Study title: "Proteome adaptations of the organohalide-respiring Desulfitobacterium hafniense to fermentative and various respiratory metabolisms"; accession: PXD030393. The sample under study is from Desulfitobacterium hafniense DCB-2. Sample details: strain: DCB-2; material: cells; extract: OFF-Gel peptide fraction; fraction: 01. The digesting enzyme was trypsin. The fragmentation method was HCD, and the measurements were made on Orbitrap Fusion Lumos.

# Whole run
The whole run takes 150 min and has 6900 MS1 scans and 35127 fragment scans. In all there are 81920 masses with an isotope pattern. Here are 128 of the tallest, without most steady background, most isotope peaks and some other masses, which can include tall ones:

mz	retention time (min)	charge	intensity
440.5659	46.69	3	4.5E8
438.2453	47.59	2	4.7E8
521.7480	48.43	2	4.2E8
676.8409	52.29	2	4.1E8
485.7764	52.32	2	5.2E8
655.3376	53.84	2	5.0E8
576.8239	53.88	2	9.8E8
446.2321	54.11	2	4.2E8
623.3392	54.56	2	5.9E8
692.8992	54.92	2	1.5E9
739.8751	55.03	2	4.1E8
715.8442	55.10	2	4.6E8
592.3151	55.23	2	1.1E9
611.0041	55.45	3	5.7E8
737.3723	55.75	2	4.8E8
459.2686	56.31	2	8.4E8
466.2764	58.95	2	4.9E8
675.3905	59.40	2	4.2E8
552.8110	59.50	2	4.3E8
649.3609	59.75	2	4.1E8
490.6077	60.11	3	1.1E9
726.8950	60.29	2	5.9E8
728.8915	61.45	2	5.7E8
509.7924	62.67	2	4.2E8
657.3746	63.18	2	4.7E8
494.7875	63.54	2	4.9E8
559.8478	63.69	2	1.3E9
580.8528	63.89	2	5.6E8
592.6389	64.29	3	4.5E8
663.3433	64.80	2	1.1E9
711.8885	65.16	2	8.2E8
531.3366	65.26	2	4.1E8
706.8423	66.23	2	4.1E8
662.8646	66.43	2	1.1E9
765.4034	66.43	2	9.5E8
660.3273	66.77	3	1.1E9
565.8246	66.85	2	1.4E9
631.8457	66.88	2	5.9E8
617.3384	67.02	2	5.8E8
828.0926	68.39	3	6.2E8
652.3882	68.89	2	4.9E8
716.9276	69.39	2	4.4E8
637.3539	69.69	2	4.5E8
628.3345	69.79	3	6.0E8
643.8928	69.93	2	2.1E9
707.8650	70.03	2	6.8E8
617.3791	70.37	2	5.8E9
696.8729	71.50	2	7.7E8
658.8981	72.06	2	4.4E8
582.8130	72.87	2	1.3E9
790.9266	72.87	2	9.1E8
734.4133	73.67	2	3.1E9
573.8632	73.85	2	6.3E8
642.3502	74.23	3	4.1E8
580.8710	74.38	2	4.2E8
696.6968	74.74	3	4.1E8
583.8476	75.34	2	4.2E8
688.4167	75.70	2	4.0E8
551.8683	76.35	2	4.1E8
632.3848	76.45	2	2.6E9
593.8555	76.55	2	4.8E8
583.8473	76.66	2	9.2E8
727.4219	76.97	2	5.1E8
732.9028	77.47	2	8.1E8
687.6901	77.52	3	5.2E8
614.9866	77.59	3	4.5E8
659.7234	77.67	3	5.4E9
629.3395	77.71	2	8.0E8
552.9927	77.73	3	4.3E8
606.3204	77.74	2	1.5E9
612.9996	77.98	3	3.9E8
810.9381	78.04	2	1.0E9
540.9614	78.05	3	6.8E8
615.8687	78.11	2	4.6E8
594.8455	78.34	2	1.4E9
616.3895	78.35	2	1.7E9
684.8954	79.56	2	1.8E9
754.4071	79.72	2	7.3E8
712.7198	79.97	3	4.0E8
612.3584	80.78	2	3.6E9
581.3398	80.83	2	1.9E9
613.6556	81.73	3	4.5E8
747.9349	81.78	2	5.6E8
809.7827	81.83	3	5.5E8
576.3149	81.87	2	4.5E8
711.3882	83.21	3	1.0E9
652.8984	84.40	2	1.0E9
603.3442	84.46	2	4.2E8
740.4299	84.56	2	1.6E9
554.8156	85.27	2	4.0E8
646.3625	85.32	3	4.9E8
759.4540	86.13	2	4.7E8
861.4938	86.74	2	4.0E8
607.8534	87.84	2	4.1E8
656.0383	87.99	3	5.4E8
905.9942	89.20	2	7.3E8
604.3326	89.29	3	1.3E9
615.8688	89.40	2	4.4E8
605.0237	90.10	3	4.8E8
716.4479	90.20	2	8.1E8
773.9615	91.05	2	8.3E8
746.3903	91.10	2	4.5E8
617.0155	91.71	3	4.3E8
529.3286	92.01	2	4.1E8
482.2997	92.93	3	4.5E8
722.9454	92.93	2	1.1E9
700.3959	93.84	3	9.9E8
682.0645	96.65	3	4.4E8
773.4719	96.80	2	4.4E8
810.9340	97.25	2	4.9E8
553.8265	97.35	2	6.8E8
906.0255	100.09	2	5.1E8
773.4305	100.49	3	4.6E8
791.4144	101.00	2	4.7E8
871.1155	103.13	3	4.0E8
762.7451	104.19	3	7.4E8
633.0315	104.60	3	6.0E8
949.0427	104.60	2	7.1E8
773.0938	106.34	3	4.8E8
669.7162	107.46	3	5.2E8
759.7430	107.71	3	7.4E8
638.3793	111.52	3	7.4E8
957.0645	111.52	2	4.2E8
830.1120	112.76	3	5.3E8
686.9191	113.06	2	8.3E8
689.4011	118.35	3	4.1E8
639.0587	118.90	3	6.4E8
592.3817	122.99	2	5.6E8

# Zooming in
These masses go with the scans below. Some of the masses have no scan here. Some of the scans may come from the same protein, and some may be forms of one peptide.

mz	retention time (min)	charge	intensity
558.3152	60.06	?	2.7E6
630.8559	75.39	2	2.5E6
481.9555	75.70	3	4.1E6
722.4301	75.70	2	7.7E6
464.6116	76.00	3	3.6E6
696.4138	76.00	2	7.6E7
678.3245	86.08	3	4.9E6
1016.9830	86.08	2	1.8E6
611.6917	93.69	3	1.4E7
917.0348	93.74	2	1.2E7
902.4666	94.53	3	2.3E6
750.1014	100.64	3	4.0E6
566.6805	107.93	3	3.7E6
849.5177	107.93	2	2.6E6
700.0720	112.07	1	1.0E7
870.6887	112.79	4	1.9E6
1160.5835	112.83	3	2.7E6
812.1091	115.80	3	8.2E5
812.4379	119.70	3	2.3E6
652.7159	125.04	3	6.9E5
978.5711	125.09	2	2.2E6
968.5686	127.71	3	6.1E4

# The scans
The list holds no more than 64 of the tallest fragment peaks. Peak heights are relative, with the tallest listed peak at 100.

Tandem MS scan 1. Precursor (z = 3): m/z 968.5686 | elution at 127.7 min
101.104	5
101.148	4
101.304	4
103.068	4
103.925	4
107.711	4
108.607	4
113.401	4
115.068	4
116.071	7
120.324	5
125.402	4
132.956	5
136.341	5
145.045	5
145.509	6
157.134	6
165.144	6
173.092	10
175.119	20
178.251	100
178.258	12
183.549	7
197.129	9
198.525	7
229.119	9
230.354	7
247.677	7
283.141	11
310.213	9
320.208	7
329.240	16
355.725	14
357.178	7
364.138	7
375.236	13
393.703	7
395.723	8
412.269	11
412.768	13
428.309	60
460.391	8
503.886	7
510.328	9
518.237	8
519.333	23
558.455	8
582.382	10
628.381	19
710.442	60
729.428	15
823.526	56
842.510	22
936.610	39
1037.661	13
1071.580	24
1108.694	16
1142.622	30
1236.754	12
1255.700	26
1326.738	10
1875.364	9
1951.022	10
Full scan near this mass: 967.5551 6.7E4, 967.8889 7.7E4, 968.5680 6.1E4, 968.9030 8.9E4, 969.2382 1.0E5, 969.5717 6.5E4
Proposed peptide: [TMT6plex]-VVPGQLITAQLDLALANDITGPVSIR
Posterior probability: 0.99
Ions assigned:
428.309  b(2)+
710.442  b(5)+
823.526  b(6)+
936.610  b(7)+
1142.622  y(11)+
1255.700  y(12)+
1071.580  y(10)+
842.510  y(8)+
175.119  y(1)+
628.381  y(6)+
329.240  b(1)+
1108.694  b(9)+
729.428  y(7)+
1037.661  b(8)+
375.236  y(3)+
1236.754  b(10)+
283.141  internal PGQ
173.092  internal TA
582.382  b(4)+
1326.738  y(13)+
197.129  internal VP
229.119  internal LD
357.178  internal QLD

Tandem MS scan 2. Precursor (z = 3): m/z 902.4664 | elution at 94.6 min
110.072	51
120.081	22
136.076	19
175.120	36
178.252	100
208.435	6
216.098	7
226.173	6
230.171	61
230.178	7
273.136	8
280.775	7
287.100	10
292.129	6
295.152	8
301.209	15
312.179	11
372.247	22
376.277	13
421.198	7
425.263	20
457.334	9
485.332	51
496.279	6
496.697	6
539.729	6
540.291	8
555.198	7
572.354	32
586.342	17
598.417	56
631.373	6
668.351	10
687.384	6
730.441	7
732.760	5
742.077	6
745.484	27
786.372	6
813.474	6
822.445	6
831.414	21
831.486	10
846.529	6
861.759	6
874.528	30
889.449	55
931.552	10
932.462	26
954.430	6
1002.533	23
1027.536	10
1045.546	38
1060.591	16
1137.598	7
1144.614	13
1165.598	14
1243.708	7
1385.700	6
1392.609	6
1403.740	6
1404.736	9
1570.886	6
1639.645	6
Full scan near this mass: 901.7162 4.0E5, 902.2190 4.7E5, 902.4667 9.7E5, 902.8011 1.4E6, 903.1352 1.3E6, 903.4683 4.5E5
Proposed peptide: [TMT6plex]-AAIIFEGENGDSQVLTYQDLHR
Posterior probability: 0.99
Ions assigned:
230.171  intact tag
598.417  b(4)+
110.072  Imm-H
485.332  b(3)+
1045.546  y(8)+
175.120  y(1)+
874.528  b(6)+
745.484  b(5)+
932.462  y(7)+
372.247  b(2)+
120.081  Imm-F
831.414  y(6)+
425.263  y(3)+
136.076  Imm-Y
1060.591  b(8)+
301.209  b(1)+
1144.614  y(9)+
312.179  y(2)+
931.552  b(7)+
1027.536  y(8)-H2O+
287.100  internal NGD
668.351  y(5)+
457.334  a(3)+
295.152  y(2)-NH3+
540.291  y(4)+
216.098  internal SQ
292.129  internal YQ
846.529  a(6)+

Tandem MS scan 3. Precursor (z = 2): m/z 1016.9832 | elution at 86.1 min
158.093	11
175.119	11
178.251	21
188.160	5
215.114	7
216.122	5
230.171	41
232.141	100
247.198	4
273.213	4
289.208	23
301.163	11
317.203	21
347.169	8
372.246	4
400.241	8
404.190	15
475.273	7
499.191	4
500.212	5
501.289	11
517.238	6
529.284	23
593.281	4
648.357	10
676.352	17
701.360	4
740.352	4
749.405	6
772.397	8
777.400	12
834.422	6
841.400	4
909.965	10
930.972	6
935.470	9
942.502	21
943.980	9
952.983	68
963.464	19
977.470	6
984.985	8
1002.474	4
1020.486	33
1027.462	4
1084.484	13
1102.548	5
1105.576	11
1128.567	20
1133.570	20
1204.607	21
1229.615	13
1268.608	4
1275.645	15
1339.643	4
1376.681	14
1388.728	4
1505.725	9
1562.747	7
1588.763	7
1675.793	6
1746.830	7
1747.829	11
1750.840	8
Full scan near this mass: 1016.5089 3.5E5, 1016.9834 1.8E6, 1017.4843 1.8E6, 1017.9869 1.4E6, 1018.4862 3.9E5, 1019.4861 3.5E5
Proposed peptide: [TMT6plex]-SM[Oxidation]EFTGEGIAALSM[Oxidation]DGR
Posterior probability: 0.99
Ions assigned:
232.141  y(2)+
230.171  intact tag
1020.486  b(8)-CH4SO+
289.208  a(1)+
529.284  b(3)-CH4SO+
317.203  b(1)+
1204.607  b(10)-CH4SO+
942.502  y(10)-CH4SO+
1128.567  y(12)-CH4SO+
1133.570  b(9)-CH4SO+
963.464  b(7)-CH4SO+
676.352  b(4)-CH4SO+
1275.645  b(11)-CH4SO+
1376.681  y(14)-CH4SO+
1229.615  y(13)-CH4SO+
1084.484  b(8)+
777.400  b(5)-CH4SO+
175.119  y(1)+
158.093  y(1)-NH3+
1505.725  y(15)-CH4SO+
400.241  b(2)-CH4SO+
984.985  parent-CH4SO++
772.397  y(8)-CH4SO+
347.169  y(3)+
215.114  y(2)-NH3+
834.422  b(6)-CH4SO+
517.238  y(5)-CH4SO+
701.360  y(7)-CH4SO+
1388.728  b(12)-CH4SO+
1027.462  b(7)+
740.352  b(4)+
1339.643  b(11)+
841.400  b(5)+
1268.608  b(10)+
593.281  b(3)+

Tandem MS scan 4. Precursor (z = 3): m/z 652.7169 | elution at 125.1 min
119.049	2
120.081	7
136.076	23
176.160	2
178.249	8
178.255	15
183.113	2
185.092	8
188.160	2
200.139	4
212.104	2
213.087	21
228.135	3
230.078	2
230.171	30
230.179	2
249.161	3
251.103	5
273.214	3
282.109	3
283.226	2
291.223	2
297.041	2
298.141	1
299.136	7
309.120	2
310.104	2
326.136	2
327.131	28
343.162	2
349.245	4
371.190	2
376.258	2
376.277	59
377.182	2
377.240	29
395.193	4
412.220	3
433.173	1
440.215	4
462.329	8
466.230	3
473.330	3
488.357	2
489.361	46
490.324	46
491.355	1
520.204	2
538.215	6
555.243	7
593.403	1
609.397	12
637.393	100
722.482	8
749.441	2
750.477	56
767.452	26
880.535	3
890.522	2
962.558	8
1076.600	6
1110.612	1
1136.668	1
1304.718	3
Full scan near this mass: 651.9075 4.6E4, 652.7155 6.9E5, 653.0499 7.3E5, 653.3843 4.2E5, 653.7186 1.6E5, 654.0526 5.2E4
Proposed peptide: [TMT6plex]-FLFIPDNLDYLK[TMT6plex]
Posterior probability: 0.99
Ions assigned:
637.393  b(3)+
376.277  y(1)+
750.477  b(4)+
489.361  y(2)+
490.324  b(2)+
230.171  intact tag
377.240  b(1)+
327.131  internal PDN
767.452  y(4)+
136.076  Imm-Y
213.087  internal PD
609.397  a(3)+
722.482  a(4)+
962.558  b(6)+
462.329  a(2)+
185.092  internal PD-CO
555.243  internal PDNLD
120.081  Imm-F
1076.600  b(7)+
349.245  a(1)+
440.215  internal IPDN
200.139  internal NL-CO
880.535  y(5)+
228.135  internal NL
1304.718  b(9)+
343.162  internal DNL
749.441  y(4)-H2O+
230.078  internal DN

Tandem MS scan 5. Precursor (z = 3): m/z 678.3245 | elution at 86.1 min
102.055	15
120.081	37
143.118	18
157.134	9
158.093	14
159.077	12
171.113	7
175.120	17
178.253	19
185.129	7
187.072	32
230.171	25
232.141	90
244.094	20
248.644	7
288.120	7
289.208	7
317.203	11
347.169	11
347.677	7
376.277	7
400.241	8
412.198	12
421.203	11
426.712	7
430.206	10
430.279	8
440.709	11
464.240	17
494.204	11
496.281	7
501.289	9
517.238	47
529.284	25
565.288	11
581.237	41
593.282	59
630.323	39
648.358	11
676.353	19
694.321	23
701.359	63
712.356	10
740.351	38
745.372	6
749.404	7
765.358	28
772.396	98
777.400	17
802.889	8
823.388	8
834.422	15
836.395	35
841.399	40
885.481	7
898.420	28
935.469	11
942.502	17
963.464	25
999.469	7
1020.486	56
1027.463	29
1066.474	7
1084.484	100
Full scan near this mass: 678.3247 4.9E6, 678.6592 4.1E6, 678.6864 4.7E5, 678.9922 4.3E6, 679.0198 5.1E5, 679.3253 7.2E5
The same neutral mass as scan 3, in a different charge state and at about the same time. The peaks in common include that scan's b(3)+, b(4)+, b(5)+, b(7)+, b(8)+, y(1)+, y(2)+ and y(3)+.
Proposed peptide: [TMT6plex]-SM[Oxidation]EFTGEGIAALSM[Oxidation]DGR
Posterior probability: 0.99
Ions assigned:
1084.484  b(8)+
772.396  y(8)-CH4SO+
232.141  y(2)+
701.359  y(7)-CH4SO+
593.282  b(3)+
1020.486  b(8)-CH4SO+
517.238  y(5)-CH4SO+
581.237  y(5)+
841.399  b(5)+
630.323  y(6)-CH4SO+
740.351  b(4)+
120.081  Imm-F
836.395  y(8)+
187.072  internal GE
1027.463  b(7)+
898.420  b(6)+
765.358  y(7)+
529.284  b(3)-CH4SO+
963.464  b(7)-CH4SO+
230.171  intact tag
694.321  y(6)+
244.094  internal GEG
676.353  b(4)-CH4SO+
143.118  internal GI-CO
464.240  b(2)+
942.502  y(10)-CH4SO+
175.120  y(1)+
777.400  b(5)-CH4SO+
102.055  Imm-E
834.422  b(6)-CH4SO+
158.093  y(1)-NH3+
159.077  internal TG
347.169  y(3)+
317.203  b(1)+
494.204  y(4)+
565.288  a(3)+
712.356  a(4)+
430.206  y(4)-CH4SO+
157.134  internal IA-CO
823.388  b(5)-H2O+
400.241  b(2)-CH4SO+
1066.474  b(8)-H2O+
171.113  internal GI
885.481  y(9)-CH4SO+
289.208  a(1)+
185.129  internal IA
288.120  internal TGE
999.469  a(7)+

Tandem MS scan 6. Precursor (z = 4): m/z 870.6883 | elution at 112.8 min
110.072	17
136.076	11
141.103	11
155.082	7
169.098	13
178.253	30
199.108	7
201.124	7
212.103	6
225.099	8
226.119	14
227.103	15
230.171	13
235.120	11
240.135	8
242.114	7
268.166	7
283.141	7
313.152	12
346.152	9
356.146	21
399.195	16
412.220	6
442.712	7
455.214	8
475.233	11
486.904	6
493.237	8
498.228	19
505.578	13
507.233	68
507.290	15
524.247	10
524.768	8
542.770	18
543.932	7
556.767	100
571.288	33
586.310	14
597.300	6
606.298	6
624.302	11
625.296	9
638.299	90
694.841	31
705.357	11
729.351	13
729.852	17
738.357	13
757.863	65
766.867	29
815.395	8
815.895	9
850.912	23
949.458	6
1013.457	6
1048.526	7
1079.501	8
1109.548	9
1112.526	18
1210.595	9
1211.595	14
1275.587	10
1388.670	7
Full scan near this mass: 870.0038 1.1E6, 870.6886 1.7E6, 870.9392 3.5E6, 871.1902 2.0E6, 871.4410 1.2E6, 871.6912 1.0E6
Proposed peptide: [TMT6plex]-M[Oxidation]GHPESEVYLSGPAVAAASAVTGEISHPEEVL
Posterior probability: 0.90
Ions assigned:
556.767  b(8)++
638.299  b(9)++
507.233  b(7)++
757.863  b(12)-H2O++
571.288  b(3)+
694.841  b(10)++
766.867  b(12)++
850.912  b(14)++
356.146  internal PEE
498.228  b(7)-H2O++
1112.526  b(8)+
729.852  b(11)-H2O++ isotope
110.072  Imm-H
399.195  b(5)++
507.290  b(3)-CH4SO+
227.103  internal PE
586.310  y(5)+
1211.595  b(9)-CH4SO+
226.119  internal GPA
169.098  internal PA
729.351  b(11)-H2O++
738.357  b(11)++
230.171  intact tag
313.152  internal SGPA
235.120  internal HP
705.357  y(6)-H2O+
141.103  internal PA-CO
136.076  Imm-Y
1275.587  b(9)+
1210.595  y(11)+
815.895  b(13)++ isotope
1109.548  y(10)+
225.099  internal SH
815.395  b(13)++
455.214  internal PEEV
442.712  b(6)++
242.114  internal SGP
1048.526  b(8)-CH4SO+
268.166  internal PAV
155.082  internal GP
201.124  internal LS
1388.670  b(10)+
199.108  internal PE-CO
949.458  b(7)-CH4SO+
1013.457  b(7)+

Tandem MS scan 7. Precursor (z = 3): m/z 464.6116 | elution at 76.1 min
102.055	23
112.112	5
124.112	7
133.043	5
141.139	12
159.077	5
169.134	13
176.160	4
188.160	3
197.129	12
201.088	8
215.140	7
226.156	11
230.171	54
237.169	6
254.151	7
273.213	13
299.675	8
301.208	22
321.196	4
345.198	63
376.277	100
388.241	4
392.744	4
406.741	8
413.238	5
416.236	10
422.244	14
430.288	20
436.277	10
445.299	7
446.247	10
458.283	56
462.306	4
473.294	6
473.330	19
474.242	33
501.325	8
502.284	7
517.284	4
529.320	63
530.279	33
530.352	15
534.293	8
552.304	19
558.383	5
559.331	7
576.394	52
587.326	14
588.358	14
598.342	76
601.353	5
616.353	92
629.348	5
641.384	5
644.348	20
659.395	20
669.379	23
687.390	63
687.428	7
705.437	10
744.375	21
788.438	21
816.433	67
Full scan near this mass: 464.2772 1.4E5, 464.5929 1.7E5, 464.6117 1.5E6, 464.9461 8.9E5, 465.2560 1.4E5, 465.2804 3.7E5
Proposed peptide: [TMT6plex]-DIASAELSK[TMT6plex]
Posterior probability: 0.99
Ions assigned:
376.277  y(1)+
616.353  b(4)+
598.342  b(4)-H2O+
816.433  b(6)+
529.320  b(3)+
687.390  b(5)+
345.198  b(1)+
458.283  b(2)+
230.171  intact tag
576.394  y(3)+
669.379  b(5)-H2O+
102.055  Imm-E
788.438  a(6)+
659.395  a(5)+
430.288  a(2)+
588.358  a(4)+
705.437  y(4)+
501.325  a(3)+
201.088  internal AE
687.428  y(4)-H2O+
445.299  y(2)-H2O+
558.383  y(3)-H2O+
159.077  internal AS

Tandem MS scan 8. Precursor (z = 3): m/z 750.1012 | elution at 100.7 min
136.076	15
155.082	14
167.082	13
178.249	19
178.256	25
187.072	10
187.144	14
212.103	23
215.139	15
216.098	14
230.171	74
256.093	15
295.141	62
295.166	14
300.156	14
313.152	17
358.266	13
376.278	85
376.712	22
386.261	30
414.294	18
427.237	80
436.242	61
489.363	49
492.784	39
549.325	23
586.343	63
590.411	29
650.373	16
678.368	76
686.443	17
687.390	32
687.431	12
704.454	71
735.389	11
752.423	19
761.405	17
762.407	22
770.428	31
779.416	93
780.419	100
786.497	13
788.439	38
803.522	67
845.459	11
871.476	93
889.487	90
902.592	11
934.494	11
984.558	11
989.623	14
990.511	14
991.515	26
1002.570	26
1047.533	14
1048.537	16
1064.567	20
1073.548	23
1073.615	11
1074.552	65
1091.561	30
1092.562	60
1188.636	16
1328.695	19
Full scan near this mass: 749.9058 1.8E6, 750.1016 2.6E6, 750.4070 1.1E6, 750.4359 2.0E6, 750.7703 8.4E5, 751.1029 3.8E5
Proposed peptide: [TMT6plex]-AIGDTTTLADASVVNTLK[TMT6plex]
Posterior probability: 0.99
Ions assigned:
871.476  b(7)-H2O+
889.487  b(7)+
376.278  y(1)+
230.171  intact tag
704.454  y(4)+
803.522  y(5)+
586.343  b(4)+
489.363  y(2)+
788.439  b(6)+
687.390  b(5)+
770.428  b(6)-H2O+
590.411  y(3)+
1002.570  b(8)+
1328.695  b(12)-H2O+
414.294  b(2)+
686.443  y(4)-H2O+
1188.636  b(10)+
300.156  internal LAD
989.623  y(7)+
786.497  y(5)-NH3+
358.266  y(1)-H2O+
687.431  y(4)-NH3+
984.558  b(8)-H2O+
1073.615  b(9)+
902.592  y(6)+

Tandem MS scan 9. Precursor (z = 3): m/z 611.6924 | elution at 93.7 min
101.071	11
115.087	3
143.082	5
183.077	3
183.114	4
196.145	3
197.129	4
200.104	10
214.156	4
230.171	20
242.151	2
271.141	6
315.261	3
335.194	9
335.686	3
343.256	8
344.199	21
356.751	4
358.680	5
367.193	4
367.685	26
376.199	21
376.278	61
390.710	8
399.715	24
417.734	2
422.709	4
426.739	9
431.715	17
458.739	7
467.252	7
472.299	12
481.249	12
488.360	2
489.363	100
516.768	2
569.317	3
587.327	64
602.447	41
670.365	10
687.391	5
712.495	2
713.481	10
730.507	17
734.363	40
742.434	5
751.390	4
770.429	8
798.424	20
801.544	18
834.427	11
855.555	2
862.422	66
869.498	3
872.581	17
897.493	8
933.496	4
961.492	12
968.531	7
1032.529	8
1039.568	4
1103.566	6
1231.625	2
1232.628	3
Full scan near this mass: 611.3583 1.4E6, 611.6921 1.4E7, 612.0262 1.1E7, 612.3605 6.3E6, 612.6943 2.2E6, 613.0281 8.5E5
Proposed peptide: [TMT6plex]-LEDM[Oxidation]QVAAQILK[TMT6plex]
Posterior probability: 0.99
Ions assigned:
489.363  y(2)+
862.422  b(5)+
587.327  b(3)+
376.278  y(1)+
602.447  y(3)+
734.363  b(4)+
798.424  b(5)-CH4SO+
230.171  intact tag
801.544  y(5)+
730.507  y(4)+
872.581  y(6)+
961.492  b(6)+
472.299  b(2)+
101.071  Imm-Q
834.427  a(5)+
713.481  y(4)-NH3+
200.104  internal AQ
670.365  b(4)-CH4SO+
897.493  b(6)-CH4SO+
1032.529  b(7)+
343.256  b(1)+
968.531  b(7)-CH4SO+
1103.566  b(8)+
271.141  internal AAQ
143.082  internal AA
214.156  internal QI-CO
1039.568  b(8)-CH4SO+
933.496  a(6)+
315.261  a(1)+
569.317  b(3)-H2O+
115.087  internal AA-CO
1232.628  b(9)+ isotope
855.555  y(6)-NH3+
1231.625  b(9)+
712.495  y(4)-H2O+
242.151  internal QI

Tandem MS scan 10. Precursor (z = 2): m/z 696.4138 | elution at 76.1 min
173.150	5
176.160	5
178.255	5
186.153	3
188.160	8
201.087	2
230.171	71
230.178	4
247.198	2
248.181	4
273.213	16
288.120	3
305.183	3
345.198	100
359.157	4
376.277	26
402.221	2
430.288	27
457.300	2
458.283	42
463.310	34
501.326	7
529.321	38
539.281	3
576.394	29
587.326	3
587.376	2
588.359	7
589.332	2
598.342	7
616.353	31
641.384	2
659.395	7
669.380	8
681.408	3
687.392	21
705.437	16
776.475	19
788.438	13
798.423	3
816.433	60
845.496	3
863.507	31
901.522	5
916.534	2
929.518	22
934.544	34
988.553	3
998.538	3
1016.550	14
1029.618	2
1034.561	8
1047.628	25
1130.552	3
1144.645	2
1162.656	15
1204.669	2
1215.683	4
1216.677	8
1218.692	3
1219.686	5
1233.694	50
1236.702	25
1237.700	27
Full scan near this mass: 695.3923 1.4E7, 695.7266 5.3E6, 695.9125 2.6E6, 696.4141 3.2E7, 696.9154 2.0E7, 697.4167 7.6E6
The same neutral mass as scan 7, in a different charge state and at about the same time. Recurring here: that scan's b(2)+, b(3)+, b(4)+, b(5)+, b(6)+, y(1)+, y(3)+ and y(4)+.
Proposed peptide: [TMT6plex]-DIASAELSK[TMT6plex]
Posterior probability: 0.99
Ions assigned:
345.198  b(1)+
230.171  intact tag
816.433  b(6)+
458.283  b(2)+
529.321  b(3)+
463.310  y(2)+
934.544  y(7)+
616.353  b(4)+
863.507  y(6)+
576.394  y(3)+
430.288  a(2)+
376.277  y(1)+
1047.628  y(8)+
929.518  b(7)+
687.392  b(5)+
776.475  y(5)+
705.437  y(4)+
1016.550  b(8)+
788.438  a(6)+
669.380  b(5)-H2O+
659.395  a(5)+
588.359  a(4)+
501.326  a(3)+
598.342  b(4)-H2O+
901.522  a(7)+
359.157  internal ASAE
845.496  y(6)-H2O+
998.538  b(8)-H2O+
288.120  internal SAE
798.423  b(6)-H2O+
988.553  a(8)+
916.534  y(7)-H2O+
201.087  internal AE
1029.618  y(8)-H2O+

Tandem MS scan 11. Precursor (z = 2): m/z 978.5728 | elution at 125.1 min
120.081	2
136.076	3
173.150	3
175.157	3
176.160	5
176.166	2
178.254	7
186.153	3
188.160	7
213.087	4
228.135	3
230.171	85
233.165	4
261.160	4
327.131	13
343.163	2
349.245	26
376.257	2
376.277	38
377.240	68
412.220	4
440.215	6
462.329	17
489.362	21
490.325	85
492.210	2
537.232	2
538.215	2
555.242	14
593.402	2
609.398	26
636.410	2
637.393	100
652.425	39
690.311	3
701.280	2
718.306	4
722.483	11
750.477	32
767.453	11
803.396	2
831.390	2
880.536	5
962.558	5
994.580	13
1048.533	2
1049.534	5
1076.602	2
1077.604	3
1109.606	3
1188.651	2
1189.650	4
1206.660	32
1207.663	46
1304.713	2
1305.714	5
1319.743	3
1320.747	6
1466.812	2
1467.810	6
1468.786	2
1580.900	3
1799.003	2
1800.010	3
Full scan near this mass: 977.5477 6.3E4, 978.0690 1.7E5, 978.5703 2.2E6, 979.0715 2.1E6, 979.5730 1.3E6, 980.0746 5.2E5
Same neutral mass as scan 4, in a different charge state and at about the same time. Recurring here: scan 4's b(4)+, b(6)+, b(7)+, b(9)+, y(1)+, y(2)+, y(4)+ and y(5)+.
Proposed peptide: [TMT6plex]-FLFIPDNLDYLK[TMT6plex]
Posterior probability: 0.99
Ions assigned:
637.393  b(3)+
490.325  b(2)+
230.171  intact tag
377.240  b(1)+
1207.663  y(8)+ isotope
652.425  y(3)+
376.277  y(1)+
1206.660  y(8)+
750.477  b(4)+
349.245  a(1)+
609.398  a(3)+
489.362  y(2)+
462.329  a(2)+
555.242  internal PDNLD
327.131  internal PDN
994.580  y(6)+
767.453  y(4)+
722.483  a(4)+
440.215  internal IPDN
880.536  y(5)+
962.558  b(6)+
261.160  internal LF
213.087  internal PD
718.306  internal PDNLDY
233.165  internal LF-CO
1319.743  y(9)+
1109.606  y(7)+
136.076  Imm-Y
228.135  internal NL
1304.713  b(9)+
343.163  internal DNL
1076.602  b(7)+
1466.812  y(10)+
120.081  Imm-F
1188.651  y(8)-H2O+

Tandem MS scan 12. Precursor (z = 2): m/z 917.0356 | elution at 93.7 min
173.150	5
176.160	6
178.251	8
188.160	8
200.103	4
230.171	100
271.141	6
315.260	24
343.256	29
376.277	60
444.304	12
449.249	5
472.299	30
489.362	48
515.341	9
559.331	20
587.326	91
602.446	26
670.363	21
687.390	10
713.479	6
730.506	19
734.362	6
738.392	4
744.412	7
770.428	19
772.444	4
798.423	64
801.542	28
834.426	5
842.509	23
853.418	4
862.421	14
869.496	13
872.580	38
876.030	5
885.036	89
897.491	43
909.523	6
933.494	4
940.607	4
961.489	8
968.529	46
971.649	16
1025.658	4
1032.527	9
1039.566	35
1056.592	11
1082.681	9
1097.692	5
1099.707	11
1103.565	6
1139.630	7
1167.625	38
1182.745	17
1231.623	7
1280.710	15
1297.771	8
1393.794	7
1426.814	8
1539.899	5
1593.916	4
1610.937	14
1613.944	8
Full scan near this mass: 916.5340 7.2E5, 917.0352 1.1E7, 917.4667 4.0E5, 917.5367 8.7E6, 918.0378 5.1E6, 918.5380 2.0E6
Same neutral mass as scan 9, at another charge and at about the same time. The peaks in common include scan 9's b(8)+, b(9)+, y(1)+, y(2)+, y(3)+, y(4)+, y(5)+ and y(6)+.
Proposed peptide: [TMT6plex]-LEDM[Oxidation]QVAAQILK[TMT6plex]
Posterior probability: 0.99
Ions assigned:
230.171  intact tag
587.326  b(3)+
885.036  parent-CH4SO++
798.423  b(5)-CH4SO+
376.277  y(1)+
489.362  y(2)+
968.529  b(7)-CH4SO+
897.491  b(6)-CH4SO+
1167.625  b(9)-CH4SO+
872.580  y(6)+
1039.566  b(8)-CH4SO+
472.299  b(2)+
343.256  b(1)+
801.542  y(5)+
602.446  y(3)+
315.260  a(1)+
670.363  b(4)-CH4SO+
559.331  a(3)+
730.506  y(4)+
1182.745  y(9)-CH4SO+
971.649  y(7)+
1280.710  b(10)-CH4SO+
862.421  b(5)+
444.304  a(2)+
1099.707  y(8)+
1082.681  y(8)-NH3+
1032.527  b(7)+
961.489  b(6)+
1297.771  y(10)-CH4SO+
1426.814  y(11)-CH4SO+
1393.794  b(11)-CH4SO+
1231.623  b(9)+
271.141  internal AAQ
1103.565  b(8)+
734.362  b(4)+
713.479  y(4)-NH3+
834.426  a(5)+
933.494  a(6)+
200.103  internal AQ

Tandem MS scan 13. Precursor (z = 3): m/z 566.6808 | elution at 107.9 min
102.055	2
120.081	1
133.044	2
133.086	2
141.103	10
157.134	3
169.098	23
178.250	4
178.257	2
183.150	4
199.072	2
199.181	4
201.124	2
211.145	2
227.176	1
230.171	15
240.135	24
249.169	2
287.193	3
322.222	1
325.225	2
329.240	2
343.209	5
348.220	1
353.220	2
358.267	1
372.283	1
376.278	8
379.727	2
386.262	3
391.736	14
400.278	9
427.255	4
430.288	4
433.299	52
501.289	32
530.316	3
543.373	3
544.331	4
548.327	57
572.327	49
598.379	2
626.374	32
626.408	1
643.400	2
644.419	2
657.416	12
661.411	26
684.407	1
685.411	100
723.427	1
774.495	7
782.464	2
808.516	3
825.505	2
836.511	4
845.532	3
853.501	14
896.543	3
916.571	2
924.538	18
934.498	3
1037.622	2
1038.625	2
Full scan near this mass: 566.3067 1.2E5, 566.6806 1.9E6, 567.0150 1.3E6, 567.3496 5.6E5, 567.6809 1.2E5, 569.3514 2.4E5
Proposed peptide: [TMT6plex]-GVDALPAALLDGK[TMT6plex]
Posterior probability: 0.99
Ions assigned:
685.411  b(5)+
548.327  y(3)+
433.299  y(2)+
572.327  b(4)+
501.289  b(3)+
661.411  y(4)+
240.135  internal PAA
169.098  internal PA
924.538  b(8)+
230.171  intact tag
853.501  b(7)+
657.416  a(5)+
141.103  internal PA-CO
376.278  y(1)+
774.495  y(5)+
544.331  a(4)+
199.181  internal LL-CO
183.150  internal LP-CO
845.532  y(6)+
530.316  y(3)-H2O+
287.193  b(1)+
386.262  b(2)+
896.543  a(8)+
1038.625  b(9)+ isotope
353.220  internal ALPA
782.464  b(6)+
1037.622  b(9)+
825.505  a(7)+
916.571  y(7)+
643.400  y(4)-H2O+
211.145  internal LP
358.267  a(2)+
227.176  internal LL

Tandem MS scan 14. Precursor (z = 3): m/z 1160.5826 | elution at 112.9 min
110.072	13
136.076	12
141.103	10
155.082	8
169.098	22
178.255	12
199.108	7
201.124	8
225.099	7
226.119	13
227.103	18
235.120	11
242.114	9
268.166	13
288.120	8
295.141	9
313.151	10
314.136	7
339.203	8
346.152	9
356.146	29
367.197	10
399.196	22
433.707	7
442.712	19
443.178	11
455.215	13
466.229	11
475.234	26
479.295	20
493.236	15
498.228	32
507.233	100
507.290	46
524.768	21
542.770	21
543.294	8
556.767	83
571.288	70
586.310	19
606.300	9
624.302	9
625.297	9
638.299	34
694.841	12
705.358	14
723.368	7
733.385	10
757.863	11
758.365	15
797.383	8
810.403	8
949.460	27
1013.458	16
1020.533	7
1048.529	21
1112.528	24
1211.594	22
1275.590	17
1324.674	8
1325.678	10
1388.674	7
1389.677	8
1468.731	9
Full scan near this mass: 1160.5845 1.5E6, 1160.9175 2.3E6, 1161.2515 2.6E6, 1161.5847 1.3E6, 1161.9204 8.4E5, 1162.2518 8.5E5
Same neutral mass as scan 6, at another charge and at about the same time. The peaks in common include scan 6's b(7)++, b(8)+, b(8)++, b(9)+, b(9)++, b(10)+, b(10)++ and y(5)+.
Proposed peptide: [TMT6plex]-M[Oxidation]GHPESEVYLSGPAVAAASAVTGEISHPEEVL
Posterior probability: 0.90
Ions assigned:
507.233  b(7)++
556.767  b(8)++
571.288  b(3)+
507.290  b(3)-CH4SO+
638.299  b(9)++
498.228  b(7)-H2O++
356.146  internal PEE
949.460  b(7)-CH4SO+
1112.528  b(8)+
399.196  b(5)++
169.098  internal PA
1211.594  b(9)-CH4SO+
1048.529  b(8)-CH4SO+
442.712  b(6)++
586.310  y(5)+
227.103  internal PE
1275.590  b(9)+
1013.458  b(7)+
758.365  b(12)-H2O++ isotope
705.358  y(6)-H2O+
268.166  internal PAV
226.119  internal GPA
455.215  internal PEEV
110.072  Imm-H
136.076  Imm-Y
694.841  b(10)++
443.178  internal PESE
235.120  internal HP
757.863  b(12)-H2O++
313.151  internal SGPA
1325.678  b(10)-CH4SO+ isotope
733.385  b(5)-CH4SO+
141.103  internal PA-CO
242.114  internal SGP
1468.731  b(12)-CH4SO+
810.403  y(7)+
543.294  a(3)+
201.124  internal LS
1324.674  b(10)-CH4SO+
1389.677  b(10)+ isotope
288.120  internal TGE
155.082  internal GP
339.203  internal PAVA
797.383  b(5)+
314.136  internal PES
723.368  y(6)+
433.707  b(6)-H2O++
199.108  internal PE-CO
1388.674  b(10)+
225.099  internal SH

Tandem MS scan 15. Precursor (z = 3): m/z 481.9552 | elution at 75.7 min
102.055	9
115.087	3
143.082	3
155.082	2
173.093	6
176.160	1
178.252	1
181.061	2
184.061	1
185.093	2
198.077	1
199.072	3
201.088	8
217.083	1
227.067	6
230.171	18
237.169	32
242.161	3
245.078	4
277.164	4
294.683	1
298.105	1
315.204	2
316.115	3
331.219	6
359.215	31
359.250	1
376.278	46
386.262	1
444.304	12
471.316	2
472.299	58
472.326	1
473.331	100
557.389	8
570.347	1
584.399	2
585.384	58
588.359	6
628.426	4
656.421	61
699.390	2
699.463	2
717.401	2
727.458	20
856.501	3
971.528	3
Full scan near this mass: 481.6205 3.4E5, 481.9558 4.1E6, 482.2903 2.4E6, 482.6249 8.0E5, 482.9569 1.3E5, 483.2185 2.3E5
Proposed peptide: [TMT6plex]-EIIAAEDPK[TMT6plex]
Posterior probability: 0.99
Ions assigned:
473.331  y(2)+
656.421  b(4)+
585.384  b(3)+
472.299  b(2)+
376.278  y(1)+
237.169  y(2)++
359.215  b(1)+
727.458  b(5)+
230.171  intact tag
444.304  a(2)+
102.055  Imm-E
201.088  internal AE
557.389  a(3)+
331.219  a(1)+
588.359  y(3)+
173.093  internal AE-CO
227.067  internal ED-H2O
628.426  a(4)+
245.078  internal ED
971.528  b(7)+
316.115  internal AED
143.082  internal AA
856.501  b(6)+
115.087  internal AA-CO
699.463  a(5)+
717.401  y(4)+
699.390  y(4)-H2O+
217.083  internal ED-CO
570.347  y(3)-H2O+
294.683  y(3)++
298.105  internal AED-H2O
359.250  y(1)-NH3+

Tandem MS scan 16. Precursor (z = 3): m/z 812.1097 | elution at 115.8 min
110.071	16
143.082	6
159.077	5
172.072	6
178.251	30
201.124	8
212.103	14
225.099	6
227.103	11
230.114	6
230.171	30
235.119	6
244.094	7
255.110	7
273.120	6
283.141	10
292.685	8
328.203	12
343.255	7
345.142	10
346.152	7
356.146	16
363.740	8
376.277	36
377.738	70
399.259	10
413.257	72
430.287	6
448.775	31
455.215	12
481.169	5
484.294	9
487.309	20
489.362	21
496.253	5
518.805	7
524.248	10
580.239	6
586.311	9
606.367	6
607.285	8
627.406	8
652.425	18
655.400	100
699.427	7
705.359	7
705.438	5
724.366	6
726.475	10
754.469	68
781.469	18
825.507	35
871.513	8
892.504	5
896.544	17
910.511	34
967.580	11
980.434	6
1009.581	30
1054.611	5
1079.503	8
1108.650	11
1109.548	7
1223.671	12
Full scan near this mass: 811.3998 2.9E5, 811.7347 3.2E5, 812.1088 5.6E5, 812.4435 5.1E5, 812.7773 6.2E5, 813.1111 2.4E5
Against scan 6, this peptide measures about 1045.42 Da lighter. Shared peaks include that scan's y(5)+ and y(10)+. Shifted by that mass: scan 6's b(10)+ to 343.255 (b(1)+ here).
Proposed peptide: [TMT6plex]-LSGPAVAAASAVTGEISHPEEVL
Posterior probability: 0.99
Ions assigned:
655.400  b(5)+
754.469  b(6)+
825.507  b(7)+
230.171  intact tag
487.309  b(3)+
896.544  b(8)+
356.146  internal PEE
110.071  Imm-H
212.103  internal AAS-H2O
455.215  internal PEEV
967.580  b(9)+
726.475  a(6)+
586.311  y(5)+
627.406  a(5)+
343.255  b(1)+
705.359  y(6)-H2O+
1109.548  y(10)+
230.114  internal AAS
430.287  b(2)+
1054.611  b(10)+

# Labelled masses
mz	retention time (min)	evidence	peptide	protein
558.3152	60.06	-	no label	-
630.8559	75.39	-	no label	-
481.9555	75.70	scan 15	[TMT6plex]-EIIAAEDPK[TMT6plex]	RNA polymerase, sigma 54 subunit, RpoN (B8FXW3)
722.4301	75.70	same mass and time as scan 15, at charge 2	[TMT6plex]-EIIAAEDPK[TMT6plex]	RNA polymerase, sigma 54 subunit, RpoN (B8FXW3)
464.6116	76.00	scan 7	[TMT6plex]-DIASAELSK[TMT6plex]	leuC
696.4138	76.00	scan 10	[TMT6plex]-DIASAELSK[TMT6plex]	leuC
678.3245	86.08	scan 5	[TMT6plex]-SM[Oxidation]EFTGEGIAALSM[Oxidation]DGR	leuC
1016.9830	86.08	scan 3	[TMT6plex]-SM[Oxidation]EFTGEGIAALSM[Oxidation]DGR	leuC
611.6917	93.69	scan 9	[TMT6plex]-LEDM[Oxidation]QVAAQILK[TMT6plex]	leuC
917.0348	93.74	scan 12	[TMT6plex]-LEDM[Oxidation]QVAAQILK[TMT6plex]	leuC
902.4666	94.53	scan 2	[TMT6plex]-AAIIFEGENGDSQVLTYQDLHR	acsA
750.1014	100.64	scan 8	[TMT6plex]-AIGDTTTLADASVVNTLK[TMT6plex]	acsA
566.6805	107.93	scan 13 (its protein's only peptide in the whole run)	[TMT6plex]-GVDALPAALLDGK[TMT6plex]	Arsenical resistance operon trans-acting repressor ArsD (B8G133) (rests on one peptide)
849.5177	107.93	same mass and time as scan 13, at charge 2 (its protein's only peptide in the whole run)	[TMT6plex]-GVDALPAALLDGK[TMT6plex]	Arsenical resistance operon trans-acting repressor ArsD (B8G133) (rests on one peptide)
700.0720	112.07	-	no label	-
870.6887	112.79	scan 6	[TMT6plex]-M[Oxidation]GHPESEVYLSGPAVAAASAVTGEISHPEEVL	leuC
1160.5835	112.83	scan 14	[TMT6plex]-M[Oxidation]GHPESEVYLSGPAVAAASAVTGEISHPEEVL	leuC
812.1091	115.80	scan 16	[TMT6plex]-LSGPAVAAASAVTGEISHPEEVL	leuC
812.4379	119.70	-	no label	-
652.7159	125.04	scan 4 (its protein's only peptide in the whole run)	[TMT6plex]-FLFIPDNLDYLK[TMT6plex]	DegV family protein (B8FTI0) (rests on one peptide)
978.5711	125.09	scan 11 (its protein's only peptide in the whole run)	[TMT6plex]-FLFIPDNLDYLK[TMT6plex]	DegV family protein (B8FTI0) (rests on one peptide)
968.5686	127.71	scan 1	[TMT6plex]-VVPGQLITAQLDLALANDITGPVSIR	leuC

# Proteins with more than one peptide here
- Scans 1, 3, 5, 6, 7, 9, 10, 12, 14 and 16: 6 peptides of 3-isopropylmalate dehydratase large subunit (leuC, Q24XT4). These scans cover residues 19-44, 72-80, 196-212, 306-317 and 390-421 of its 421 residues.
- Scans 2 and 8: 2 peptides of Acetyl-coenzyme A synthetase (acsA, B8FTY5). These scans cover residues 94-115 and 621-638 of its 643 residues.